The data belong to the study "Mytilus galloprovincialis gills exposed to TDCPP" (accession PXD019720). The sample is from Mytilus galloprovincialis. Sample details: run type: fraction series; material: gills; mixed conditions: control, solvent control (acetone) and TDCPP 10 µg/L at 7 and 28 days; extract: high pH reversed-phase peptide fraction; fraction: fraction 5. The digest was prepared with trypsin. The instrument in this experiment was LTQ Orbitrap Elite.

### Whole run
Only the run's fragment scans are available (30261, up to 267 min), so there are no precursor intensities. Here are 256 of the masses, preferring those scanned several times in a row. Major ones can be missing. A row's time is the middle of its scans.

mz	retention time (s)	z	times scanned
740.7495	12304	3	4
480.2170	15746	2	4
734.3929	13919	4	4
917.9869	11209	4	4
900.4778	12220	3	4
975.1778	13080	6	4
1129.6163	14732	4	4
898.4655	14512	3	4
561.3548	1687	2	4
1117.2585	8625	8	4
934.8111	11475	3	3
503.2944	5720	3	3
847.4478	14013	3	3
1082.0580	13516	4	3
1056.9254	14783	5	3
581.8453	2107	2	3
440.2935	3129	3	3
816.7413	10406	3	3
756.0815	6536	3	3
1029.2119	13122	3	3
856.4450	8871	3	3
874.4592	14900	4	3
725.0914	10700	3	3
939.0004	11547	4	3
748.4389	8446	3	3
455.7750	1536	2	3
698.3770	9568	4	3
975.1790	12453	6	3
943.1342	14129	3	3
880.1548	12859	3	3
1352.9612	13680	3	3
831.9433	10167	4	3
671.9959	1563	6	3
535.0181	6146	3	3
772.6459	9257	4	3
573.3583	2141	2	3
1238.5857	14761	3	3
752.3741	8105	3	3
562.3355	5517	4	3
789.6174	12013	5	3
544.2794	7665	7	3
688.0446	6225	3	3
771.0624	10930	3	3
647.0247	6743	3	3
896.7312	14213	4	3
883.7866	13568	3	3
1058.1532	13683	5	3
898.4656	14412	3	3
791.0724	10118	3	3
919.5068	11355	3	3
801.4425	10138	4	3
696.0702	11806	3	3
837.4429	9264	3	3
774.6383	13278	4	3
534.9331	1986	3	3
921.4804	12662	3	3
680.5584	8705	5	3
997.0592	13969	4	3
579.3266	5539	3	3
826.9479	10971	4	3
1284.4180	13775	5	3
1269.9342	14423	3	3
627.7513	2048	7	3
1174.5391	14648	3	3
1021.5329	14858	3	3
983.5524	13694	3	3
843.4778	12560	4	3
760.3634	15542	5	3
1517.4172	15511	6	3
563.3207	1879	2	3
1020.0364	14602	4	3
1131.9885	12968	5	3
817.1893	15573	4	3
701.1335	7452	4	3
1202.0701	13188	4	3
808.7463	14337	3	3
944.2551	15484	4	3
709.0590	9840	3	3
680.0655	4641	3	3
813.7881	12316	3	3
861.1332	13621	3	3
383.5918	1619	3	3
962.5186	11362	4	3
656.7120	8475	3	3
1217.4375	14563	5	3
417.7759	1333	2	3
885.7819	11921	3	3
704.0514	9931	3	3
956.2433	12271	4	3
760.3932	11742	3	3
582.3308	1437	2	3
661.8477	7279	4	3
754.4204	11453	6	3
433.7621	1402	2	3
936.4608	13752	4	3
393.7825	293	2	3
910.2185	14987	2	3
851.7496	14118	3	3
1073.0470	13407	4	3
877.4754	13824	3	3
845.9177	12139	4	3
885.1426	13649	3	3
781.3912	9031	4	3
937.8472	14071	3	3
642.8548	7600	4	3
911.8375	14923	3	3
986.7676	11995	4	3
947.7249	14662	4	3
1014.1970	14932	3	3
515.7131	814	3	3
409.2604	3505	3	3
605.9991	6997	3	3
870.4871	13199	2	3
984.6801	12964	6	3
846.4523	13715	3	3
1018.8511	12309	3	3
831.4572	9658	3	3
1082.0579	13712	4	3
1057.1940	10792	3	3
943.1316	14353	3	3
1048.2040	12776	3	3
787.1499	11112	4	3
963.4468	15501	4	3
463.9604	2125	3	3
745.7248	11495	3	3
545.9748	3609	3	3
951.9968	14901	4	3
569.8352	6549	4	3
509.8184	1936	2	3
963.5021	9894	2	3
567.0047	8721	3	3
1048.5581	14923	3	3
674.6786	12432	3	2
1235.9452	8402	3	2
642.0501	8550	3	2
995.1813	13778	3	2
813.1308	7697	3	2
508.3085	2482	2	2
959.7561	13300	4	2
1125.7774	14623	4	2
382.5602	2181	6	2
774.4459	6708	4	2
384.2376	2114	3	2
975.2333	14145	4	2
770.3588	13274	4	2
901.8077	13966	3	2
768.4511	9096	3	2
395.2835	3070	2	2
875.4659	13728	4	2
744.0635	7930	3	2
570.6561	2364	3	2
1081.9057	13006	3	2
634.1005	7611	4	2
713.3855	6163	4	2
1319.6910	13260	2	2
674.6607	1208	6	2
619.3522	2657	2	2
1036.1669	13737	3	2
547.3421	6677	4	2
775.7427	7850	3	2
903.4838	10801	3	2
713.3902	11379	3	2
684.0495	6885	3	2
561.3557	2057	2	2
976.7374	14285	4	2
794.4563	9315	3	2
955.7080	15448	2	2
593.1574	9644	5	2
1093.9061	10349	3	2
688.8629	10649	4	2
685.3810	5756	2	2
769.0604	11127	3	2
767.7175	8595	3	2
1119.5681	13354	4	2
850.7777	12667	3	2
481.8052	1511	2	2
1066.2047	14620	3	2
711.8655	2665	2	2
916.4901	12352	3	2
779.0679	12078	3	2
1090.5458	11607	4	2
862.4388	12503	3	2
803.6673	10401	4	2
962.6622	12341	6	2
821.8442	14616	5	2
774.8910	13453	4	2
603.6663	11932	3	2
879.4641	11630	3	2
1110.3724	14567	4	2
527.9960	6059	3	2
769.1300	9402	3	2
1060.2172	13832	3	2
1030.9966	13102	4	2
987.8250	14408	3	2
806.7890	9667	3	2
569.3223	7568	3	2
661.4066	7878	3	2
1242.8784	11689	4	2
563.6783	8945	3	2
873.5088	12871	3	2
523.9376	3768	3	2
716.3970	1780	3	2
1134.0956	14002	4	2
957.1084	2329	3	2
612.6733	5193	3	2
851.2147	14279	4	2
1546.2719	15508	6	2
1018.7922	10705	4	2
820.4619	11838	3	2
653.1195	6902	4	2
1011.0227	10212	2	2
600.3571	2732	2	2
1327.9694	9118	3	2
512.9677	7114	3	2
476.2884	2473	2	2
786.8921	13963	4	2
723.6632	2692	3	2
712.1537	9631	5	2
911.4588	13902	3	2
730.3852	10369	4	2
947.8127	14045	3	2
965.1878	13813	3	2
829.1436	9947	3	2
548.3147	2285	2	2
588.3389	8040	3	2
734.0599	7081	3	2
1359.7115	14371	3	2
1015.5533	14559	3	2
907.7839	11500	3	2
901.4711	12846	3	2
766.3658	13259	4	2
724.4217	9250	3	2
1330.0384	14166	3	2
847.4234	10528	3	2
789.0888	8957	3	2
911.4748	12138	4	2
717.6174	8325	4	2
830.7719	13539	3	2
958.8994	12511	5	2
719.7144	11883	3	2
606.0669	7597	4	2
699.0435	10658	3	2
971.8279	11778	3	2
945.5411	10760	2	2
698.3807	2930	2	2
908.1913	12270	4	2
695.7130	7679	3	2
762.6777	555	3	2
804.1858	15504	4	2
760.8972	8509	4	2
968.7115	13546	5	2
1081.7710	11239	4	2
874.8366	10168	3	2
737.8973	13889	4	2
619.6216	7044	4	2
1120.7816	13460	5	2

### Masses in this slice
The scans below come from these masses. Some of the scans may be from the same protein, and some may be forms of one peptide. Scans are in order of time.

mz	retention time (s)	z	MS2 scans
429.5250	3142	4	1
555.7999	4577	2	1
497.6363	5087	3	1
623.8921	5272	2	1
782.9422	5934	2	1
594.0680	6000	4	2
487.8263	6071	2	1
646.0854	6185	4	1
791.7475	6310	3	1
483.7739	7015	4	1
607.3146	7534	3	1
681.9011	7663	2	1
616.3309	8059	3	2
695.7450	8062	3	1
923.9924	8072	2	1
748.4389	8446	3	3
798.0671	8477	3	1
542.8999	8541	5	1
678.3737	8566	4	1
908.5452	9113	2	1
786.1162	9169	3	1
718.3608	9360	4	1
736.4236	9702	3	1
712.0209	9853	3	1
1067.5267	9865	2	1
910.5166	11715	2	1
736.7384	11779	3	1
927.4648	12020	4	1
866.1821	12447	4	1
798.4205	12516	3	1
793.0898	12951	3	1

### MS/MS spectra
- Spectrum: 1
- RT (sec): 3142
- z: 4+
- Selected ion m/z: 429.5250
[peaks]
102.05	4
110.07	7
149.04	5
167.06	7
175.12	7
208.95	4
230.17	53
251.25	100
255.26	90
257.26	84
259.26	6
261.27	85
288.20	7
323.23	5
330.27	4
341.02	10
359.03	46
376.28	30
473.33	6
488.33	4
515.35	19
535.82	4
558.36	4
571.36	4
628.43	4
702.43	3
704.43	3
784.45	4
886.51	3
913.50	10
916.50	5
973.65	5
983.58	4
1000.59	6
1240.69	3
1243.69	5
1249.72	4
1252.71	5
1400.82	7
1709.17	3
Annotation: y1 +K[+229.1629] = 376.28, y3²⁺ +IR = 323.23, y6 +PEE = 1000.59, b6²⁺ = 535.82, y2-NH3 = 515.35, y3-NH3 = 628.43, y5-NH3 = 886.51, y6-NH3 = 983.58, E immonium = 102.05, tag ion = 230.17
Rank 1: [+229.1629]-GK[+229.1629]APEEIRK[+229.1629]
Probability: 0.90

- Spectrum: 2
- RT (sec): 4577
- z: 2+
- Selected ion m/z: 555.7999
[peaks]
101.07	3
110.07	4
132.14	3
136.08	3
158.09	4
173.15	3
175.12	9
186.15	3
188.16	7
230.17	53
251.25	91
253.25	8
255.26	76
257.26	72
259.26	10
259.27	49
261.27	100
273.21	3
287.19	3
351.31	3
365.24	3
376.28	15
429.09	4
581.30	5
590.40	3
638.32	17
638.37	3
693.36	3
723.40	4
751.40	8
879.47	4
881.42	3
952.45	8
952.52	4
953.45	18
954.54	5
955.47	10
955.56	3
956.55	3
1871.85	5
Annotation: y1 +R = 175.12, y6 = 693.36, b1 +[+229.1629]-G = 287.19, b3 +MY = 581.30, b4 +G = 638.32, b5 +L = 751.40, b6 +Q = 879.47, y1-NH3 = 158.09, Q immonium = 101.07, Y immonium = 136.08, tag ion = 230.17
Rank 1: [+229.1629]-GMYGLQGR
Probability: 0.90

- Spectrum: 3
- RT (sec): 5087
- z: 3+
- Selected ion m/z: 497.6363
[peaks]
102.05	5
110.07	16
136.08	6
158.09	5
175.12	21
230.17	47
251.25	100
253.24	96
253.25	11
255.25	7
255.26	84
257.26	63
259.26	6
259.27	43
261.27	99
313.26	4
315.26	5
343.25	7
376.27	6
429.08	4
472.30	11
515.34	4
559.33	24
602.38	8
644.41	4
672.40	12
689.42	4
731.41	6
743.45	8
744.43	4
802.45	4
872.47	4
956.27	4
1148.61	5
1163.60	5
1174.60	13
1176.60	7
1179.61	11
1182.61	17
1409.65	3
Annotation: y1 +R = 175.12, b1 +[+229.1629]-I = 343.25, b2 +E = 472.30, b3 +S = 559.33, b5 +LA = 743.45, y1-NH3 = 158.09, y3-NH3 = 602.38, a1 = 315.26, E immonium = 102.05, tag ion = 230.17
Rank 1: [+229.1629]-IESLAESK[+229.1629]R
Probability: 0.90

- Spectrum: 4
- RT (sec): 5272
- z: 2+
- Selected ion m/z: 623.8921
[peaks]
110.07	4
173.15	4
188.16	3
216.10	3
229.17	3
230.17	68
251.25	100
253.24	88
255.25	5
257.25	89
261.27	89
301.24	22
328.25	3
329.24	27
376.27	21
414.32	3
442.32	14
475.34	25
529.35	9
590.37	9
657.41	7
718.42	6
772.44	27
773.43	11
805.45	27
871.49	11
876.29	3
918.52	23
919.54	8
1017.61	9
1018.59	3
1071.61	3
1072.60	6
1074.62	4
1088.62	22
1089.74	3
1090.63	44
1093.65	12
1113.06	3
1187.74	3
Annotation: y1 +K[+229.1629] = 376.27, y2 +V = 475.34, y3 +D = 590.37, b1 +[+229.1629]-V = 329.24, b2 +L = 442.32, b3 +S = 529.35, b4 +Q = 657.41, b5 +D = 772.44, a1 = 301.24, a2 = 414.32, tag ion = 230.17
Rank 1: [+229.1629]-VLSQDVK[+229.1629]
Probability: 0.99

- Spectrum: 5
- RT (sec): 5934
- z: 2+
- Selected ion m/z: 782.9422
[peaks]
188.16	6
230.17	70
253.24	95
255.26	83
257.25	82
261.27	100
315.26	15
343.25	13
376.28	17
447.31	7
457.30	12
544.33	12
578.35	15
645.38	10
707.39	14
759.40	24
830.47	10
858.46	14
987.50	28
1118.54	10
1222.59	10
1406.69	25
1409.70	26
Annotation: y1 +K[+229.1629] = 376.28, y2 +A = 447.31, y3 +M = 578.35, y4 +E = 707.39, b1 +[+229.1629]-L = 343.25, b2 +N = 457.30, b3 +S = 544.33, b4 +T = 645.38, a1 = 315.26, tag ion = 230.17
Rank 1: [+229.1629]-LNSTNVEMAK[+229.1629]
Probability: 0.99

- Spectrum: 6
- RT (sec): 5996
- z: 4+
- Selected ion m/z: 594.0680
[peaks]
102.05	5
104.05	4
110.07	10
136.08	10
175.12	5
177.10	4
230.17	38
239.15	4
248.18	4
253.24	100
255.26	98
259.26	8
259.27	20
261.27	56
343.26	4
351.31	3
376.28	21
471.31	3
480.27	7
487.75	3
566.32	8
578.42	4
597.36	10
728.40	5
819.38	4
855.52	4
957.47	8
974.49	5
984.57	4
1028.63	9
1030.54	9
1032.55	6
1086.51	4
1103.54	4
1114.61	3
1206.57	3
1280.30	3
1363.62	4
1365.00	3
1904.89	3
Annotation: y1 +K[+229.1629] = 376.28, b1 +[+229.1629]-L = 343.26, b6 = 974.49, b6²⁺ = 487.75, b7 +E = 1103.54, b9 +ME = 1363.62, b3-NH3 = 597.36, b4-NH3 = 728.40, b6-NH3 = 957.47, b7-NH3 = 1086.51, E immonium = 102.05, M immonium = 104.05, Y immonium = 136.08, tag ion = 230.17
Rank 1: [+229.1629]-LRDMNDEMENYK[+229.1629]K[+229.1629]
Probability: 0.90

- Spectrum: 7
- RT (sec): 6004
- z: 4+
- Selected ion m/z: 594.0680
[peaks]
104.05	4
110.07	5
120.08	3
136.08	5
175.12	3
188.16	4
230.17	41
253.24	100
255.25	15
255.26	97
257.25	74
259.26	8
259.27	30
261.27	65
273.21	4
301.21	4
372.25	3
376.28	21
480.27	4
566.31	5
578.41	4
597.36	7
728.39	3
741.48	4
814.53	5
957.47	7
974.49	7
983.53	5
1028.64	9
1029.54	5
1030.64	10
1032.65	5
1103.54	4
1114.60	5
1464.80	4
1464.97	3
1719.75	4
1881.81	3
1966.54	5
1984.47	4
Same precursor as scan 6 and at about the same time. The peaks in common include scan 6's b6, b7 and y1.
Annotation: y1 +K[+229.1629] = 376.28, b6 = 974.49, b7 +E = 1103.54, b3-NH3 = 597.36, b4-NH3 = 728.39, b6-NH3 = 957.47, M immonium = 104.05, Y immonium = 136.08, tag ion = 230.17
Rank 1: [+229.1629]-LRDMNDEMENYK[+229.1629]K[+229.1629]
Probability: 0.90

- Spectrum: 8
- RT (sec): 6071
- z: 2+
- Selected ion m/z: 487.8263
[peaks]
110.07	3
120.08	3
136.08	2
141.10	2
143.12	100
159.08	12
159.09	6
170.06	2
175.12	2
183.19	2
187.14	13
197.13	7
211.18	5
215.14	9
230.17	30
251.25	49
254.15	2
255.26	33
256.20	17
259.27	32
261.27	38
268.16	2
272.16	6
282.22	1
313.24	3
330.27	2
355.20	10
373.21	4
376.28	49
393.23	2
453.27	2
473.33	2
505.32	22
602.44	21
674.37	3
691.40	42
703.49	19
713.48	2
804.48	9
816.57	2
Annotation: y1 +K[+229.1629] = 376.28, y3 +IL = 602.44, y4 +T = 703.49, y5 +L = 816.57, b2 +SA = 159.08, b3 +L = 272.16, b4 +T = 373.21, b3-H2O = 254.15, b4-H2O = 355.20, tag ion = 230.17
Rank 1: SALTILK[+229.1629]
Probability: 0.95

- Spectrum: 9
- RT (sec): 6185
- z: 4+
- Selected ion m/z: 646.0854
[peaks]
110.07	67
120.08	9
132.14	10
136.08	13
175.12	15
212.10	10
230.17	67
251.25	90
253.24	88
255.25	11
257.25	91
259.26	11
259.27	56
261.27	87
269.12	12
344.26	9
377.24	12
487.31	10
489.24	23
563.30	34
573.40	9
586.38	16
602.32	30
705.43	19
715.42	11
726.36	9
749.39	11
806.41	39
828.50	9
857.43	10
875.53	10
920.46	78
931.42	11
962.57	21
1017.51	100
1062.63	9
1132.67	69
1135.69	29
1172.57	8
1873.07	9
Annotation: y1 +R = 175.12, y4 +ANE = 489.24, y5 +L = 602.32, y6 +F = 749.39, y7 +G = 806.41, y8 +N = 920.46, y9 +P = 1017.51, b1 +[+229.1629]-F = 377.24, b3 +AD = 563.30, b4 +Y = 726.36, int. PNG = 269.12, H immonium = 110.07, F immonium = 120.08, Y immonium = 136.08, tag ion = 230.17
Rank 1: [+229.1629]-FADYNK[+229.1629]ETHPNGFLANER
Probability: 0.99

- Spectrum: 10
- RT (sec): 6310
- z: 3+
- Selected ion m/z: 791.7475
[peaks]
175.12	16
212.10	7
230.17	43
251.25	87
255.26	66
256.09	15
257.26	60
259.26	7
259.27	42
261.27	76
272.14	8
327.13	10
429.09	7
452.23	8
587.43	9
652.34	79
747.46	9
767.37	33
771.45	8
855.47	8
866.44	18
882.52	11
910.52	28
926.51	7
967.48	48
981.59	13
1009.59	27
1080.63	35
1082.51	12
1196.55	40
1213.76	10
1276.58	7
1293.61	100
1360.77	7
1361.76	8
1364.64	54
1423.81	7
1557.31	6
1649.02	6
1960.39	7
Annotation: y1 +R = 175.12, y3 +YN = 452.23, y5 +SI = 652.34, y6 +D = 767.37, y7 +V = 866.44, y8 +T = 967.48, y9 +D = 1082.51, y10 +N = 1196.55, y11 +P = 1293.61, y12 +A = 1364.64, b1 +[+229.1629]-K[+229.1629] = 587.43, b2 +C[+57.0215] = 747.46, b3 +Y = 910.52, b4 +V = 1009.59, b5 +A = 1080.63, y2-NH3 = 272.14, y11-NH3 = 1276.58, a3 = 882.52, a4 = 981.59, int. PN = 212.10, int. PND = 327.13, tag ion = 230.17
Rank 1: [+229.1629]-K[+229.1629]C[+57.0215]YVAPNDTVDSIYNR
Probability: 0.99

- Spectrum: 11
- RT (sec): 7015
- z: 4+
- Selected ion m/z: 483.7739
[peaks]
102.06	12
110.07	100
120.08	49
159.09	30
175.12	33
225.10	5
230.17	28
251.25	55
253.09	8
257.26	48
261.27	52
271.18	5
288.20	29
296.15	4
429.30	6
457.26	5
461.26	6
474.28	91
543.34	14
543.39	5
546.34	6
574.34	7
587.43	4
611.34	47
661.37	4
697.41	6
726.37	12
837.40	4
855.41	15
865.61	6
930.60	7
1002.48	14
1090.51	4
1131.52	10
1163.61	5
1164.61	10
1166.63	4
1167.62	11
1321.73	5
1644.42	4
Annotation: y1 +R = 175.12, y2 +I = 288.20, y3 +W = 474.28, y4 +H = 611.34, y5 +D = 726.37, y6 +E = 855.41, y7 +F = 1002.48, y8 +E = 1131.52, b1 +[+229.1629]-K[+229.1629] = 587.43, b4 +ITE = 930.60, b7 +FED = 1321.73, b7²⁺ = 661.37, y2-NH3 = 271.18, y3-NH3 = 457.26, y6-H2O = 837.40, int. DH-CO = 225.10, int. DH = 253.09, E immonium = 102.06, H immonium = 110.07, F immonium = 120.08, W immonium = 159.09, tag ion = 230.17
Rank 1: [+229.1629]-K[+229.1629]ITEFEDHWIR
Probability: 0.99

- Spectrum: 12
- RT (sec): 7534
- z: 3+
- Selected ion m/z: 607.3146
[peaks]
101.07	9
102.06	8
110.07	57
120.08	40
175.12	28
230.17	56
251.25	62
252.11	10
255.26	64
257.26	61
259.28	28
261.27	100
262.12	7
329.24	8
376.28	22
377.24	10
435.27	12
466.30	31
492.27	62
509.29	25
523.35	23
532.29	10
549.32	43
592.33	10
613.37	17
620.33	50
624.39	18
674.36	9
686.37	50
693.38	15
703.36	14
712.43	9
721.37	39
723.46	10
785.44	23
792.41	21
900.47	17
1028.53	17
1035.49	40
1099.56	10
Annotation: y1 +R = 175.12, y3 +FI = 435.27, y4 +N = 549.32, y5 +H = 686.37, y6 +V = 785.44, y7 +D = 900.47, y8 +Q = 1028.53, y9 +A = 1099.56, b1 +[+229.1629]-F = 377.24, b2 +D = 492.27, b3 +Q = 620.33, b4 +T = 721.37, b5 +A = 792.41, b7 +QD = 1035.49, y4-NH3 = 532.29, b4-H2O = 703.36, a3 = 592.33, a4 = 693.38, int. HN = 252.11, int. NF = 262.12, Q immonium = 101.07, H immonium = 110.07, F immonium = 120.08, tag ion = 230.17
Rank 1: [+229.1629]-FDQTAQDVHNFIR
Probability: 0.99

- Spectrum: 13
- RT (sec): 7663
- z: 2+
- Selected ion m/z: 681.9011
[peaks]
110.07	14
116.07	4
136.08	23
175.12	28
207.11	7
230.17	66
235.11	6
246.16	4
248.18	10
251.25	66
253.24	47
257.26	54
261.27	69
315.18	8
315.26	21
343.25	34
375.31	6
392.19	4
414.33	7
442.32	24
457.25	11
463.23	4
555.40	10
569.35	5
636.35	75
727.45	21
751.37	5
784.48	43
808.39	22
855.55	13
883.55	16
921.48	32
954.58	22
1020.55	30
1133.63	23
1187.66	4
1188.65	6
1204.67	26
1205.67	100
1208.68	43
Annotation: y1 +R = 175.12, y2 +A = 246.16, y6 = 636.35, y7 +D = 751.37, y8 +G = 808.39, y9 +L = 921.48, y10 +V = 1020.55, b1 +[+229.1629]-L = 343.25, b2 +V = 442.32, b3 +L = 555.40, b5 +GD = 727.45, b6 +G = 784.48, b7 +V = 883.55, b8 +A = 954.58, y3-NH3 = 392.19, y4-NH3 = 463.23, a1 = 315.26, a2 = 414.33, a7 = 855.55, int. AY-CO = 207.11, int. AY = 235.11, Y immonium = 136.08, tag ion = 230.17
Rank 1: [+229.1629]-LVLGDGVAYAR
Probability: 0.99

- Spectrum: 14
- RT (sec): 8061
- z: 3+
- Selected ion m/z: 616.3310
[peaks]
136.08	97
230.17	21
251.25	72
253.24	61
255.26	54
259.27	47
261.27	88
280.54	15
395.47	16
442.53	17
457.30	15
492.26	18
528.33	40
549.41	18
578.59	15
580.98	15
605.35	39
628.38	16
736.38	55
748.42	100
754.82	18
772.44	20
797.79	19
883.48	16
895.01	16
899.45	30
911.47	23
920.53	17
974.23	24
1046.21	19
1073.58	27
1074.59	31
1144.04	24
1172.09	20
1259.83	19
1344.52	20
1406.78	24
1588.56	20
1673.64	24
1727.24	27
Annotation: b2 +[+229.1629]-IN = 457.30, b3 +A = 528.33, b5 +YG = 748.42, b6 +Y = 911.47, a6 = 883.48, Y immonium = 136.08, tag ion = 230.17
Rank 1: [+229.1629]-INAYGYLEC[+57.0215]SAK[+229.1629]
Probability: 0.90

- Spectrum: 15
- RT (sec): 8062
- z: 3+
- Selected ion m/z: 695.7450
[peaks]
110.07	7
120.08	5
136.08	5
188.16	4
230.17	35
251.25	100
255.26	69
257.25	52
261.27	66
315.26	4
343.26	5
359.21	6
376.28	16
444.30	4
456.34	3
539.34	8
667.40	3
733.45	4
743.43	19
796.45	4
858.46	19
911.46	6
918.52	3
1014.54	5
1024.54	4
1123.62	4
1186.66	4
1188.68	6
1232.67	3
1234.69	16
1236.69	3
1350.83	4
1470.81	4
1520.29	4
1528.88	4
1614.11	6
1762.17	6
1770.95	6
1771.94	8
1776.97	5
Annotation: y1 +K[+229.1629] = 376.28, y2 +Y = 539.34, y3 +Q = 667.40, y4 +E = 796.45, y5 +D = 911.46, y6 +I = 1024.54, y7 +V = 1123.62, y8 +I = 1236.69, b9-H2O = 1528.88, F immonium = 120.08, Y immonium = 136.08, tag ion = 230.17
Rank 1: [+229.1629]-K[+229.1629]DFIVIDEQYK[+229.1629]
Probability: 0.90

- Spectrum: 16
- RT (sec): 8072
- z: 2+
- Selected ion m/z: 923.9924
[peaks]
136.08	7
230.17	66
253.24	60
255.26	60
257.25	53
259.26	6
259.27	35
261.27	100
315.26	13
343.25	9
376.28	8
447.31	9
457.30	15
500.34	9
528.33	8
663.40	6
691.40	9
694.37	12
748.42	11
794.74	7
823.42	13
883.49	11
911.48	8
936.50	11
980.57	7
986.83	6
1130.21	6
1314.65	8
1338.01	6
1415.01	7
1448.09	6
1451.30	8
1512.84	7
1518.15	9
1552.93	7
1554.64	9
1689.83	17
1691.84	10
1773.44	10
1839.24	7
The same neutral mass as scan 14, in a different charge state and at about the same time. The peaks in common include scan 14's b2, b3, b5 and b6.
Annotation: y1 +K[+229.1629] = 376.28, y2 +A = 447.31, y4 +C[+57.0215]S = 694.37, y5 +E = 823.42, y6 +L = 936.50, b1 +[+229.1629]-I = 343.25, b2 +N = 457.30, b3 +A = 528.33, b4 +Y = 691.40, b5 +G = 748.42, b6 +Y = 911.48, a1 = 315.26, a3 = 500.34, a4 = 663.40, a6 = 883.49, Y immonium = 136.08, tag ion = 230.17
Rank 1: [+229.1629]-INAYGYLEC[+57.0215]SAK[+229.1629]
Probability: 0.99

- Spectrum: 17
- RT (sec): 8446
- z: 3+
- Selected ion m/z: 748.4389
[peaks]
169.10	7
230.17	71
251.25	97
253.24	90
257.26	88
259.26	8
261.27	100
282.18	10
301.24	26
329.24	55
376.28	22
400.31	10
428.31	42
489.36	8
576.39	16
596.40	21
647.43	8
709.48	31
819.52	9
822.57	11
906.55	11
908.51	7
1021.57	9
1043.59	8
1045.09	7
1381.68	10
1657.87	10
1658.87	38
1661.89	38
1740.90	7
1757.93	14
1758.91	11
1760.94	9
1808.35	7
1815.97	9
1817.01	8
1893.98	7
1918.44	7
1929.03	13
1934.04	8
Annotation: y1 +K[+229.1629] = 376.28, y2 +L = 489.36, y3 +S = 576.39, y4 +A = 647.43, y6 +AT = 819.52, y7 +S = 906.55, y8 +D = 1021.57, y15²⁺ = 908.51, b1 +[+229.1629]-V = 329.24, b2 +V = 428.31, b4 +PA = 596.40, b5 +L = 709.48, b6 +L = 822.57, a1 = 301.24, a2 = 400.31, int. PAL = 282.18, tag ion = 230.17
Rank 1: [+229.1629]-VVPALLEDRDSATASLK[+229.1629]
Probability: 0.99

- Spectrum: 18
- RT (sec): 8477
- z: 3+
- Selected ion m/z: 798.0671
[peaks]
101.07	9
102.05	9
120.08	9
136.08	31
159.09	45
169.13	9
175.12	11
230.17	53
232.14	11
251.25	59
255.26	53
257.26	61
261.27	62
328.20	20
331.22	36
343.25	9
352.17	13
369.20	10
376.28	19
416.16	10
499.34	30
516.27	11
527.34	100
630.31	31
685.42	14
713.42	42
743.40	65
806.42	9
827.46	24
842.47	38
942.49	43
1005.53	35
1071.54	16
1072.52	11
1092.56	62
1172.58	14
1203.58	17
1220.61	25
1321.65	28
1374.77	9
Annotation: y1 +R = 175.12, y2 +G = 232.14, y3 +H = 369.20, y4 +F = 516.27, y5 +N = 630.31, y6 +L = 743.40, y7 +V = 842.47, y8 +Y = 1005.53, y9 +S = 1092.56, y10 +Q = 1220.61, b1 +[+229.1629]-T = 331.22, b3 +PV = 527.34, b4 +W = 713.42, b5 +N = 827.46, b6 +D = 942.49, b7 +E = 1071.54, b8 +T = 1172.58, y3-NH3 = 352.17, y10-NH3 = 1203.58, b16-NH3²⁺ = 1072.52, a3 = 499.34, a4 = 685.42, int. WND = 416.16, Q immonium = 101.07, E immonium = 102.05, F immonium = 120.08, Y immonium = 136.08, W immonium = 159.09, tag ion = 230.17
Rank 1: [+229.1629]-TPVWNDETQSYVLNFHGR
Probability: 0.99

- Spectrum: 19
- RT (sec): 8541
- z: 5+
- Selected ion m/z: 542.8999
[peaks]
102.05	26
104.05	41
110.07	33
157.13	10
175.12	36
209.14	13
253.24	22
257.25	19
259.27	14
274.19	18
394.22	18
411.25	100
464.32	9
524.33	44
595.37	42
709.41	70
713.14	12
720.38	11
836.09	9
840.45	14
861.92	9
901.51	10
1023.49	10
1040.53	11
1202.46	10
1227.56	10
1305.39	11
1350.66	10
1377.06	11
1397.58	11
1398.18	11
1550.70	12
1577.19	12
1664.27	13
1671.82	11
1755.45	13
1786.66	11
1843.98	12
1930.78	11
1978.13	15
Annotation: y1 +R = 175.12, y2 +V = 274.19, y3 +H = 411.25, y4 +I = 524.33, y5 +A = 595.37, y6 +N = 709.41, y7 +M = 840.45, y9 +EA = 1040.53, y3-NH3 = 394.22, E immonium = 102.05, M immonium = 104.05, H immonium = 110.07
Rank 1: [+229.1629]-DREEK[+229.1629]EQALIEAMNAIHVR
Probability: 0.90

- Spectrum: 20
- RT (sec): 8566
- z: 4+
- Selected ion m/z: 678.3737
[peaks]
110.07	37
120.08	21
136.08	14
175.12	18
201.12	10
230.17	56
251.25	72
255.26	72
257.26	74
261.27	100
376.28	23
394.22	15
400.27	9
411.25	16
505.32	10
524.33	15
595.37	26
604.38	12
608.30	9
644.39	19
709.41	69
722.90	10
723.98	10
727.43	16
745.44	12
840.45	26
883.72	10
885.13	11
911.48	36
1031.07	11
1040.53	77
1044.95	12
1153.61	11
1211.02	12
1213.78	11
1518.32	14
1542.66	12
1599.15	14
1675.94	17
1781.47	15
The same neutral mass as scan 19, in a different charge state and at about the same time. Shared peaks include that scan's y1, y3, y4, y5, y6, y7 and y9.
Annotation: y1 +R = 175.12, y3 +HV = 411.25, y4 +I = 524.33, y5 +A = 595.37, y6 +N = 709.41, y7 +M = 840.45, y8 +A = 911.48, y9 +E = 1040.53, y10 +I = 1153.61, b8²⁺ = 722.90, y3-NH3 = 394.22, H immonium = 110.07, tag ion = 230.17
Rank 1: [+229.1629]-DREEK[+229.1629]EQALIEAMNAIHVR
Probability: 0.99

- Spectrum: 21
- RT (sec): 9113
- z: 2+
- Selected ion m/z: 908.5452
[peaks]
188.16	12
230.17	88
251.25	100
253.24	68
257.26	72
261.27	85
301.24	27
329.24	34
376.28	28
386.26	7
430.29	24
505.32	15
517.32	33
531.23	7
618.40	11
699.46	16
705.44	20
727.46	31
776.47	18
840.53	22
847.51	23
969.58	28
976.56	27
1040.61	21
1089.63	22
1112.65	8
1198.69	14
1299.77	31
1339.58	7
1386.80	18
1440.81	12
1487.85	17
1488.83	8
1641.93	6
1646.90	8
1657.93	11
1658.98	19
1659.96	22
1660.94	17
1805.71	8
Annotation: y1 +K[+229.1629] = 376.28, y2 +E = 505.32, y3 +I = 618.40, y4 +S = 705.44, y5 +A = 776.47, y6 +A = 847.51, y7 +E = 976.56, y8 +I = 1089.63, y10 +PL = 1299.77, y11 +S = 1386.80, y12 +T = 1487.85, b1 +[+229.1629]-V = 329.24, b2 +T = 430.29, b3 +S = 517.32, b5 +PL = 727.46, b6 +I = 840.53, b7 +E = 969.58, b8 +A = 1040.61, b10 +AS = 1198.69, b12 +IE = 1440.81, a1 = 301.24, a5 = 699.46, tag ion = 230.17
Rank 1: [+229.1629]-VTSPLIEAASIEK[+229.1629]
Probability: 0.99

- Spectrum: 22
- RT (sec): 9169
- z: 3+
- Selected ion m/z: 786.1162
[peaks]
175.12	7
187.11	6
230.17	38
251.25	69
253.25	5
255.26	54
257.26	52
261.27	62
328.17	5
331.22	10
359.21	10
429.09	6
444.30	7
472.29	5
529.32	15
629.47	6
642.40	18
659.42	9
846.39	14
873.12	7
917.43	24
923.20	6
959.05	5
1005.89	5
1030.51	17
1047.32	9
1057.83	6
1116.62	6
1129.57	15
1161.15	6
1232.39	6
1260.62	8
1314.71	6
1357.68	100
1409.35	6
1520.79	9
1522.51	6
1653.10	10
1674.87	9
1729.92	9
Annotation: y1 +R = 175.12, y7 = 846.39, y8 +A = 917.43, y9 +I = 1030.51, y11 +MV = 1260.62, y12 +P = 1357.68, b1 +[+229.1629]-E = 359.21, b2 +L = 472.29, b3 +G = 529.32, b4 +I = 642.40, a1 = 331.22, a2 = 444.30, int. PMV = 328.17, tag ion = 230.17
Rank 1: [+229.1629]-ELGIK[+229.1629]PMVIAGEELNER
Probability: 0.99

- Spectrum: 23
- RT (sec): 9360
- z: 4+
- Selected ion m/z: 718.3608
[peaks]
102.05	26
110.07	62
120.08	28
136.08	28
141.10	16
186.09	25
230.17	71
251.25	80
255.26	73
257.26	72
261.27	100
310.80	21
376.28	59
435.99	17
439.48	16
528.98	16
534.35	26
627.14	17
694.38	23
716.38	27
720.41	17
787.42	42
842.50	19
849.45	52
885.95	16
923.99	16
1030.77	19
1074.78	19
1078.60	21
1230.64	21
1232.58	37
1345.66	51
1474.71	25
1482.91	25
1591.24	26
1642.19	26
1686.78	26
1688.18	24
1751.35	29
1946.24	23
Annotation: y1 +K[+229.1629] = 376.28, y3 +SA = 534.35, y4 +C[+57.0215] = 694.38, b5 = 716.38, b6 +A = 787.42, b10 = 1232.58, b11 +I = 1345.66, E immonium = 102.05, H immonium = 110.07, F immonium = 120.08, Y immonium = 136.08, tag ion = 230.17
Rank 1: [+229.1629]-TAEGQAMAENIHAFAYLEC[+57.0215]SAK[+229.1629]
Probability: 0.90

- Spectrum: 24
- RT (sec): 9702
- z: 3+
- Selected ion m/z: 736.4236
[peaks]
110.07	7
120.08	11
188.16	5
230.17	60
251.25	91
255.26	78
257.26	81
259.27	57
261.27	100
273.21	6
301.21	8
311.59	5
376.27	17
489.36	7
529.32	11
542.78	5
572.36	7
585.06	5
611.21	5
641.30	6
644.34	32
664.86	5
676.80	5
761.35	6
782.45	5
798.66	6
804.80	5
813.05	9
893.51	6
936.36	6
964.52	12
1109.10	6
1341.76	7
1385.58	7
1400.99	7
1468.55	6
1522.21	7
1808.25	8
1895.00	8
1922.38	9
Annotation: y1 +K[+229.1629] = 376.27, y2 +L = 489.36, b1 +[+229.1629]-A = 301.21, b3 +LD = 529.32, b4 +D = 644.34, a1 = 273.21, tag ion = 230.17
Rank 1: [+229.1629]-ALDDIK[+229.1629]ESMQELK[+229.1629]
Probability: 0.90

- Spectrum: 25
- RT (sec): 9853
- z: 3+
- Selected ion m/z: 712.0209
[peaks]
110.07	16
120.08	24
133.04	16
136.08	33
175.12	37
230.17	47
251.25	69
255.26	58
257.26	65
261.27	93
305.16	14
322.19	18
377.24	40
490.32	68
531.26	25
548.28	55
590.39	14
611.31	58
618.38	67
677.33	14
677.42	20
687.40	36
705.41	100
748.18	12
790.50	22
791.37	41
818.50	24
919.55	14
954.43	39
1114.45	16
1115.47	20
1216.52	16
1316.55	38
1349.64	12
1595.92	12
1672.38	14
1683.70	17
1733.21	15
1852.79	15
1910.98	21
Annotation: y1 +R = 175.12, y2 +F = 322.19, y4 +PE = 548.28, y5 +E = 677.33, y6 +N = 791.37, y7 +Y = 954.43, y8 +C[+57.0215] = 1114.45, y10 +TT = 1316.55, b1 +[+229.1629]-F = 377.24, b2 +I = 490.32, b3 +Q = 618.38, b4 +S = 705.41, b5 +L = 818.50, b6 +T = 919.55, y2-NH3 = 305.16, y4-NH3 = 531.26, b4-H2O = 687.40, a3 = 590.39, a4 = 677.42, a5 = 790.50, F immonium = 120.08, C(cam) immonium = 133.04, Y immonium = 136.08, tag ion = 230.17
Rank 1: [+229.1629]-FIQSLTTC[+57.0215]YNEPEFR
Probability: 0.99

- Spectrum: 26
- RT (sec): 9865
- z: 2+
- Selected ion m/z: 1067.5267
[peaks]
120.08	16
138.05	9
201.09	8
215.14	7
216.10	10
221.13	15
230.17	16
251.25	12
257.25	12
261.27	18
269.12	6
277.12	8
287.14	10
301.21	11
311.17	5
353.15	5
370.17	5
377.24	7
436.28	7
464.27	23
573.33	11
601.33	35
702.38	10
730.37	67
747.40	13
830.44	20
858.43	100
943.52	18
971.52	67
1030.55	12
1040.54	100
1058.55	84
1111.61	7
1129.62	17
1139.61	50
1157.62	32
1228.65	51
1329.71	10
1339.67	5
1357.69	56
Annotation: b1 +[+229.1629]-F = 377.24, F immonium = 120.08, tag ion = 230.17
Rank 1: [+229.1629]-FIQSLTTC[+57.0215]YNEPEFR
Probability: 0.60

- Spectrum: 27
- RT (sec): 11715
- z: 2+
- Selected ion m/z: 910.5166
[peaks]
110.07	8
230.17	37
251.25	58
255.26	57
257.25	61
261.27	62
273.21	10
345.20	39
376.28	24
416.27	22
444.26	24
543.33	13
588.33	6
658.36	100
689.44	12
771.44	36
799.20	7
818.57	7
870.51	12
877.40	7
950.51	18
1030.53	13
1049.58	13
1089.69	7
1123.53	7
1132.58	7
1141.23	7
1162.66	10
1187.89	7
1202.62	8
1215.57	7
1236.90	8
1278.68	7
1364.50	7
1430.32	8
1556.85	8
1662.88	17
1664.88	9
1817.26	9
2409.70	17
Annotation: y1 +K[+229.1629] = 376.28, y4 +ALE = 689.44, y6 +C[+57.0215]T = 950.51, y7 +V = 1049.58, y8 +I = 1162.66, b1 +[+229.1629]-D = 345.20, b2 +V = 444.26, b3 +V = 543.33, b4 +D = 658.36, b5 +I = 771.44, b6 +V = 870.51, b7 +C[+57.0215] = 1030.53, b9 +TA = 1202.62, a2 = 416.27, tag ion = 230.17
Rank 1: [+229.1629]-DVVDIVC[+57.0215]TALEK[+229.1629]
Probability: 0.99

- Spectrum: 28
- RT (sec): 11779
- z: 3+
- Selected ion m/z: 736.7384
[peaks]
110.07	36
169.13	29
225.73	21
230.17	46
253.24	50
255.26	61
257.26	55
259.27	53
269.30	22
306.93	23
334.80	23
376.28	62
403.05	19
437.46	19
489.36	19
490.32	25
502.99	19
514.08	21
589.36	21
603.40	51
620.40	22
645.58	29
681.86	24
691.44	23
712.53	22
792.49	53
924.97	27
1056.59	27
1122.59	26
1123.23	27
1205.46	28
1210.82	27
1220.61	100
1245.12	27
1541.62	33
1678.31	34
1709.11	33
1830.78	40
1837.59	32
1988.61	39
Annotation: y1 +K[+229.1629] = 376.28, y2 +I = 489.36, y3 +M = 620.40, y4 +A = 691.44, y5 +T = 792.49, b2 +[+229.1629]-LF = 490.32, b3 +L = 603.40, b9 = 1220.61, y15-NH3²⁺ = 924.97, tag ion = 230.17
Rank 1: [+229.1629]-LFLTNDDGDPVTAMIK[+229.1629]
Probability: 0.99

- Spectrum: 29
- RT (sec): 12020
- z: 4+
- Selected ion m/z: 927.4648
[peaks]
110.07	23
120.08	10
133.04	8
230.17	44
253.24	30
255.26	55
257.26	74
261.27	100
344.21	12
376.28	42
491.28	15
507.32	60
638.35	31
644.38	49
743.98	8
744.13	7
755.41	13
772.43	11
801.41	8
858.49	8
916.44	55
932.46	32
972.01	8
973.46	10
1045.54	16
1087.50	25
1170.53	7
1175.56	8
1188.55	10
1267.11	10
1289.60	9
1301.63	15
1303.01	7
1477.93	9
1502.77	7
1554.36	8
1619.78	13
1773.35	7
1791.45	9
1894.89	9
Annotation: y1 +K[+229.1629] = 376.28, y2 +M = 507.32, y3 +H = 644.38, y4 +Q = 772.43, y5 +C[+57.0215] = 932.46, y6 +L = 1045.54, y8 +DE = 1289.60, b1 +[+229.1629]-N = 344.21, b2 +F = 491.28, b3 +F = 638.35, b4 +Y = 801.41, b5 +D = 916.44, b6 +G = 973.46, b7 +N = 1087.50, b8 +T = 1188.55, b9 +L = 1301.63, b18²⁺ = 1267.11, y4-NH3 = 755.41, b8-H2O = 1170.53, b13-NH3²⁺ = 972.01, H immonium = 110.07, F immonium = 120.08, C(cam) immonium = 133.04, tag ion = 230.17
Rank 1: [+229.1629]-NFFYDGNTLK[+229.1629]DVSEETVDELC[+57.0215]QHMK[+229.1629]
Probability: 0.99

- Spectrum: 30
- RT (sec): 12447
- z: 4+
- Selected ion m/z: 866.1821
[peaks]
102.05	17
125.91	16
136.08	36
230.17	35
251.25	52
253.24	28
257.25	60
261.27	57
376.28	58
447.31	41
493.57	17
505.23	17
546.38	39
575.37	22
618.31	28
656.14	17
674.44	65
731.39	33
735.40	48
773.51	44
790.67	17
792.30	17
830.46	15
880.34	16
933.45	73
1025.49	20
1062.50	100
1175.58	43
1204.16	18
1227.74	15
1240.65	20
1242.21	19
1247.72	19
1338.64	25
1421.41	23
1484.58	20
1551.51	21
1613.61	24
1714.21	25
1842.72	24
Annotation: y1 +K[+229.1629] = 376.28, y2 +A = 447.31, y3 +Q = 575.37, y4 +C[+57.0215] = 735.40, y9 = 1240.65, b2 +[+229.1629]-DC[+57.0215] = 505.23, b3 +I = 618.31, b4 +L = 731.39, b6 +SD = 933.45, b7 +E = 1062.50, b8 +I = 1175.58, b9 +Y = 1338.64, E immonium = 102.05, Y immonium = 136.08, tag ion = 230.17
Rank 1: [+229.1629]-DC[+57.0215]ILSDEIYC[+57.0215]PPETSVLLASYAC[+57.0215]QAK[+229.1629]
Probability: 0.90

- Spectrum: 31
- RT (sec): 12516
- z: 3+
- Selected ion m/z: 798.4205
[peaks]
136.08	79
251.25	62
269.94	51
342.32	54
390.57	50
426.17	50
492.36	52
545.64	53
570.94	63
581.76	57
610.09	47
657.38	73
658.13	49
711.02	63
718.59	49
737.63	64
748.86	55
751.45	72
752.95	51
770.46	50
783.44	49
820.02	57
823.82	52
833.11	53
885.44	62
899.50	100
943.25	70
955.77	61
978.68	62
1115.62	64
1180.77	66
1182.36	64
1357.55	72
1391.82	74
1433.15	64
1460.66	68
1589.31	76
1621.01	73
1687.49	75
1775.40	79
Annotation: y4 = 751.45, b4 = 657.38, b5 +L = 770.46, b6 +E = 899.50, Y immonium = 136.08
Rank 1: [+229.1629]-IAQDLEM[+15.9949]YGVNYFDIK[+229.1629]
Probability: 0.90

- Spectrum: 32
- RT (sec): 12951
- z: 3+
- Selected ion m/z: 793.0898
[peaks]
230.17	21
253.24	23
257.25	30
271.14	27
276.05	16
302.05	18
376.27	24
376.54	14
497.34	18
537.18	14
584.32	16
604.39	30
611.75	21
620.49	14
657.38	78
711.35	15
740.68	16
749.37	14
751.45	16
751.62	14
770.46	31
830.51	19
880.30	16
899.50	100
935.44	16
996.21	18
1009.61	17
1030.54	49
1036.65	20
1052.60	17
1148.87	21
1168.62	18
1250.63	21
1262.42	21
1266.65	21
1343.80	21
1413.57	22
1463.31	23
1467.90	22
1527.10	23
Compared with scan 31, this peptide measures about 15.99 Da lighter. Shared peaks include scan 31's b4, b5, b6 and y4.
Annotation: y1 +K[+229.1629] = 376.27, y3 +DI = 604.39, y4 +F = 751.45, b4 = 657.38, b5 +L = 770.46, b6 +E = 899.50, b7 +M = 1030.54, b9 +YG = 1250.63, y8-NH3²⁺ = 584.32, tag ion = 230.17
Rank 1: [+229.1629]-IAQDLEMYGVNYFDIK[+229.1629]
Probability: 0.99

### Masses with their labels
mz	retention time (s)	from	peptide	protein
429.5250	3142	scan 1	[+229.1629]-GK[+229.1629]APEEIRK[+229.1629]	S-phase kinase-associated protein 1 (A0A8B6GBX1)
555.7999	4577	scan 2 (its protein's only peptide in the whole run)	[+229.1629]-GMYGLQGR	Uncharacterized protein (A0A8B6BME3) (rests on one peptide)
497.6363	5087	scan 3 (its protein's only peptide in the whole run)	[+229.1629]-IESLAESK[+229.1629]R	Testicular haploid expressed gene protein-like (A0A8B6EDU5) (rests on one peptide)
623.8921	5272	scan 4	[+229.1629]-VLSQDVK[+229.1629]	Radixin (A0A8B6D723)
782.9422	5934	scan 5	[+229.1629]-LNSTNVEMAK[+229.1629]	Proteasome subunit alpha type (A0A8B6FI99)
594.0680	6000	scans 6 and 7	[+229.1629]-LRDMNDEMENYK[+229.1629]K[+229.1629]	Radixin (A0A8B6D723)
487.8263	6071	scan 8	SALTILK[+229.1629]	Proteasome subunit alpha type (A0A8B6FI99)
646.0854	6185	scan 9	[+229.1629]-FADYNK[+229.1629]ETHPNGFLANER	Radixin (A0A8B6D723)
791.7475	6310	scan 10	[+229.1629]-K[+229.1629]C[+57.0215]YVAPNDTVDSIYNR	Formyltetrahydrofolate dehydrogenase (A0A8B6EX80)
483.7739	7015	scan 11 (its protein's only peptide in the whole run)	[+229.1629]-K[+229.1629]ITEFEDHWIR	Receptor ligand binding region domain-containing protein (A0A8B6ECP3) (rests on one peptide)
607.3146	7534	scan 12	[+229.1629]-FDQTAQDVHNFIR	Formyltetrahydrofolate dehydrogenase (A0A8B6EX80)
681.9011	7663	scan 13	[+229.1629]-LVLGDGVAYAR	Probable aminopeptidase NPEPL1 (A0A8B6E1B2)
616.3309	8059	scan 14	[+229.1629]-INAYGYLEC[+57.0215]SAK[+229.1629]	Ras homolog gene family, member A (A0A8B6BV11)
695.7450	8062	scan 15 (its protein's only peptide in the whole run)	[+229.1629]-K[+229.1629]DFIVIDEQYK[+229.1629]	JmjC domain-containing protein (A0A8B6CQ69) (rests on one peptide)
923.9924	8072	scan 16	[+229.1629]-INAYGYLEC[+57.0215]SAK[+229.1629]	Ras homolog gene family, member A (A0A8B6BV11)
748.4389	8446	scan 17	[+229.1629]-VVPALLEDRDSATASLK[+229.1629]	Uncharacterized protein (A0A8B6C4F2)
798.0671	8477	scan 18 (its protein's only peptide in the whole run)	[+229.1629]-TPVWNDETQSYVLNFHGR	Tubby-like protein (A0A8B6G6E4) (rests on one peptide)
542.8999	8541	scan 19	[+229.1629]-DREEK[+229.1629]EQALIEAMNAIHVR	Radixin (A0A8B6D723)
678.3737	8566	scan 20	[+229.1629]-DREEK[+229.1629]EQALIEAMNAIHVR	Radixin (A0A8B6D723)
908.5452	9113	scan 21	[+229.1629]-VTSPLIEAASIEK[+229.1629]	Proteasome subunit alpha type (A0A8B6FI99)
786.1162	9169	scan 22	[+229.1629]-ELGIK[+229.1629]PMVIAGEELNER	Probable aminopeptidase NPEPL1 (A0A8B6E1B2)
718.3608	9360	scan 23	[+229.1629]-TAEGQAMAENIHAFAYLEC[+57.0215]SAK[+229.1629]	a variant or close relative of Ras homolog gene family, member A (A0A8B6BV11)
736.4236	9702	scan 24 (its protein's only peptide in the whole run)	[+229.1629]-ALDDIK[+229.1629]ESMQELK[+229.1629]	Oligoribonuclease (A0A8B6H775) (rests on one peptide)
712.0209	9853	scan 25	[+229.1629]-FIQSLTTC[+57.0215]YNEPEFR	Uncharacterized protein (A0A8B6FBQ4)
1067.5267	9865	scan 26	[+229.1629]-FIQSLTTC[+57.0215]YNEPEFR (uncertain)	Uncharacterized protein (A0A8B6FBQ4), if the peptide is right
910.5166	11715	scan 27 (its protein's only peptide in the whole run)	[+229.1629]-DVVDIVC[+57.0215]TALEK[+229.1629]	Adenosine deaminase (A0A8B6FHJ8) (rests on one peptide)
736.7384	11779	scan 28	[+229.1629]-LFLTNDDGDPVTAMIK[+229.1629]	Uncharacterized protein (A0A8B6C5X8)
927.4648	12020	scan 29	[+229.1629]-NFFYDGNTLK[+229.1629]DVSEETVDELC[+57.0215]QHMK[+229.1629]	Uncharacterized protein (A0A8B6FBQ4)
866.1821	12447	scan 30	[+229.1629]-DC[+57.0215]ILSDEIYC[+57.0215]PPETSVLLASYAC[+57.0215]QAK[+229.1629]	Radixin (A0A8B6D723)
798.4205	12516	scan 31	[+229.1629]-IAQDLEM[+15.9949]YGVNYFDIK[+229.1629]	Radixin (A0A8B6D723)
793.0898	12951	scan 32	[+229.1629]-IAQDLEMYGVNYFDIK[+229.1629]	Radixin (A0A8B6D723)

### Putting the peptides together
- Scans 4, 6, 7, 9, 19, 20, 30, 31 and 32: 6 peptides of Radixin (MGAL_10B004859, A0A8B6D723). These scans cover residues 78-84, 121-164, 207-222, 378-390 and 461-479 of its 618 residues.
- Scans 5, 8 and 21: 3 peptides of Proteasome subunit alpha type (MGAL_10B062680, A0A8B6FI99). These scans cover residues 54-66, 197-203 and 210-219 of its 241 residues.
- Scans 10 and 12: 2 peptides of Formyltetrahydrofolate dehydrogenase (MGAL_10B092201A, A0A8B6EX80). These scans cover residues 171-186 and 234-246 of its 845 residues.
- Scans 13 and 22: 2 peptides of Probable aminopeptidase NPEPL1 (MGAL_10B055166, A0A8B6E1B2). These scans cover residues 231-247 and 371-381 of its 547 residues.
- Scans 14, 16 and 23: 2 peptides of Ras homolog gene family, member A (MGAL_10B023051, A0A8B6BV11) or of its close relatives.
- Scans 25 and 29: 2 peptides of Uncharacterized protein (MGAL_10B075831, A0A8B6FBQ4). These scans cover residues 26-50 and 85-99 of its 164 residues. Scan 26 may belong here too.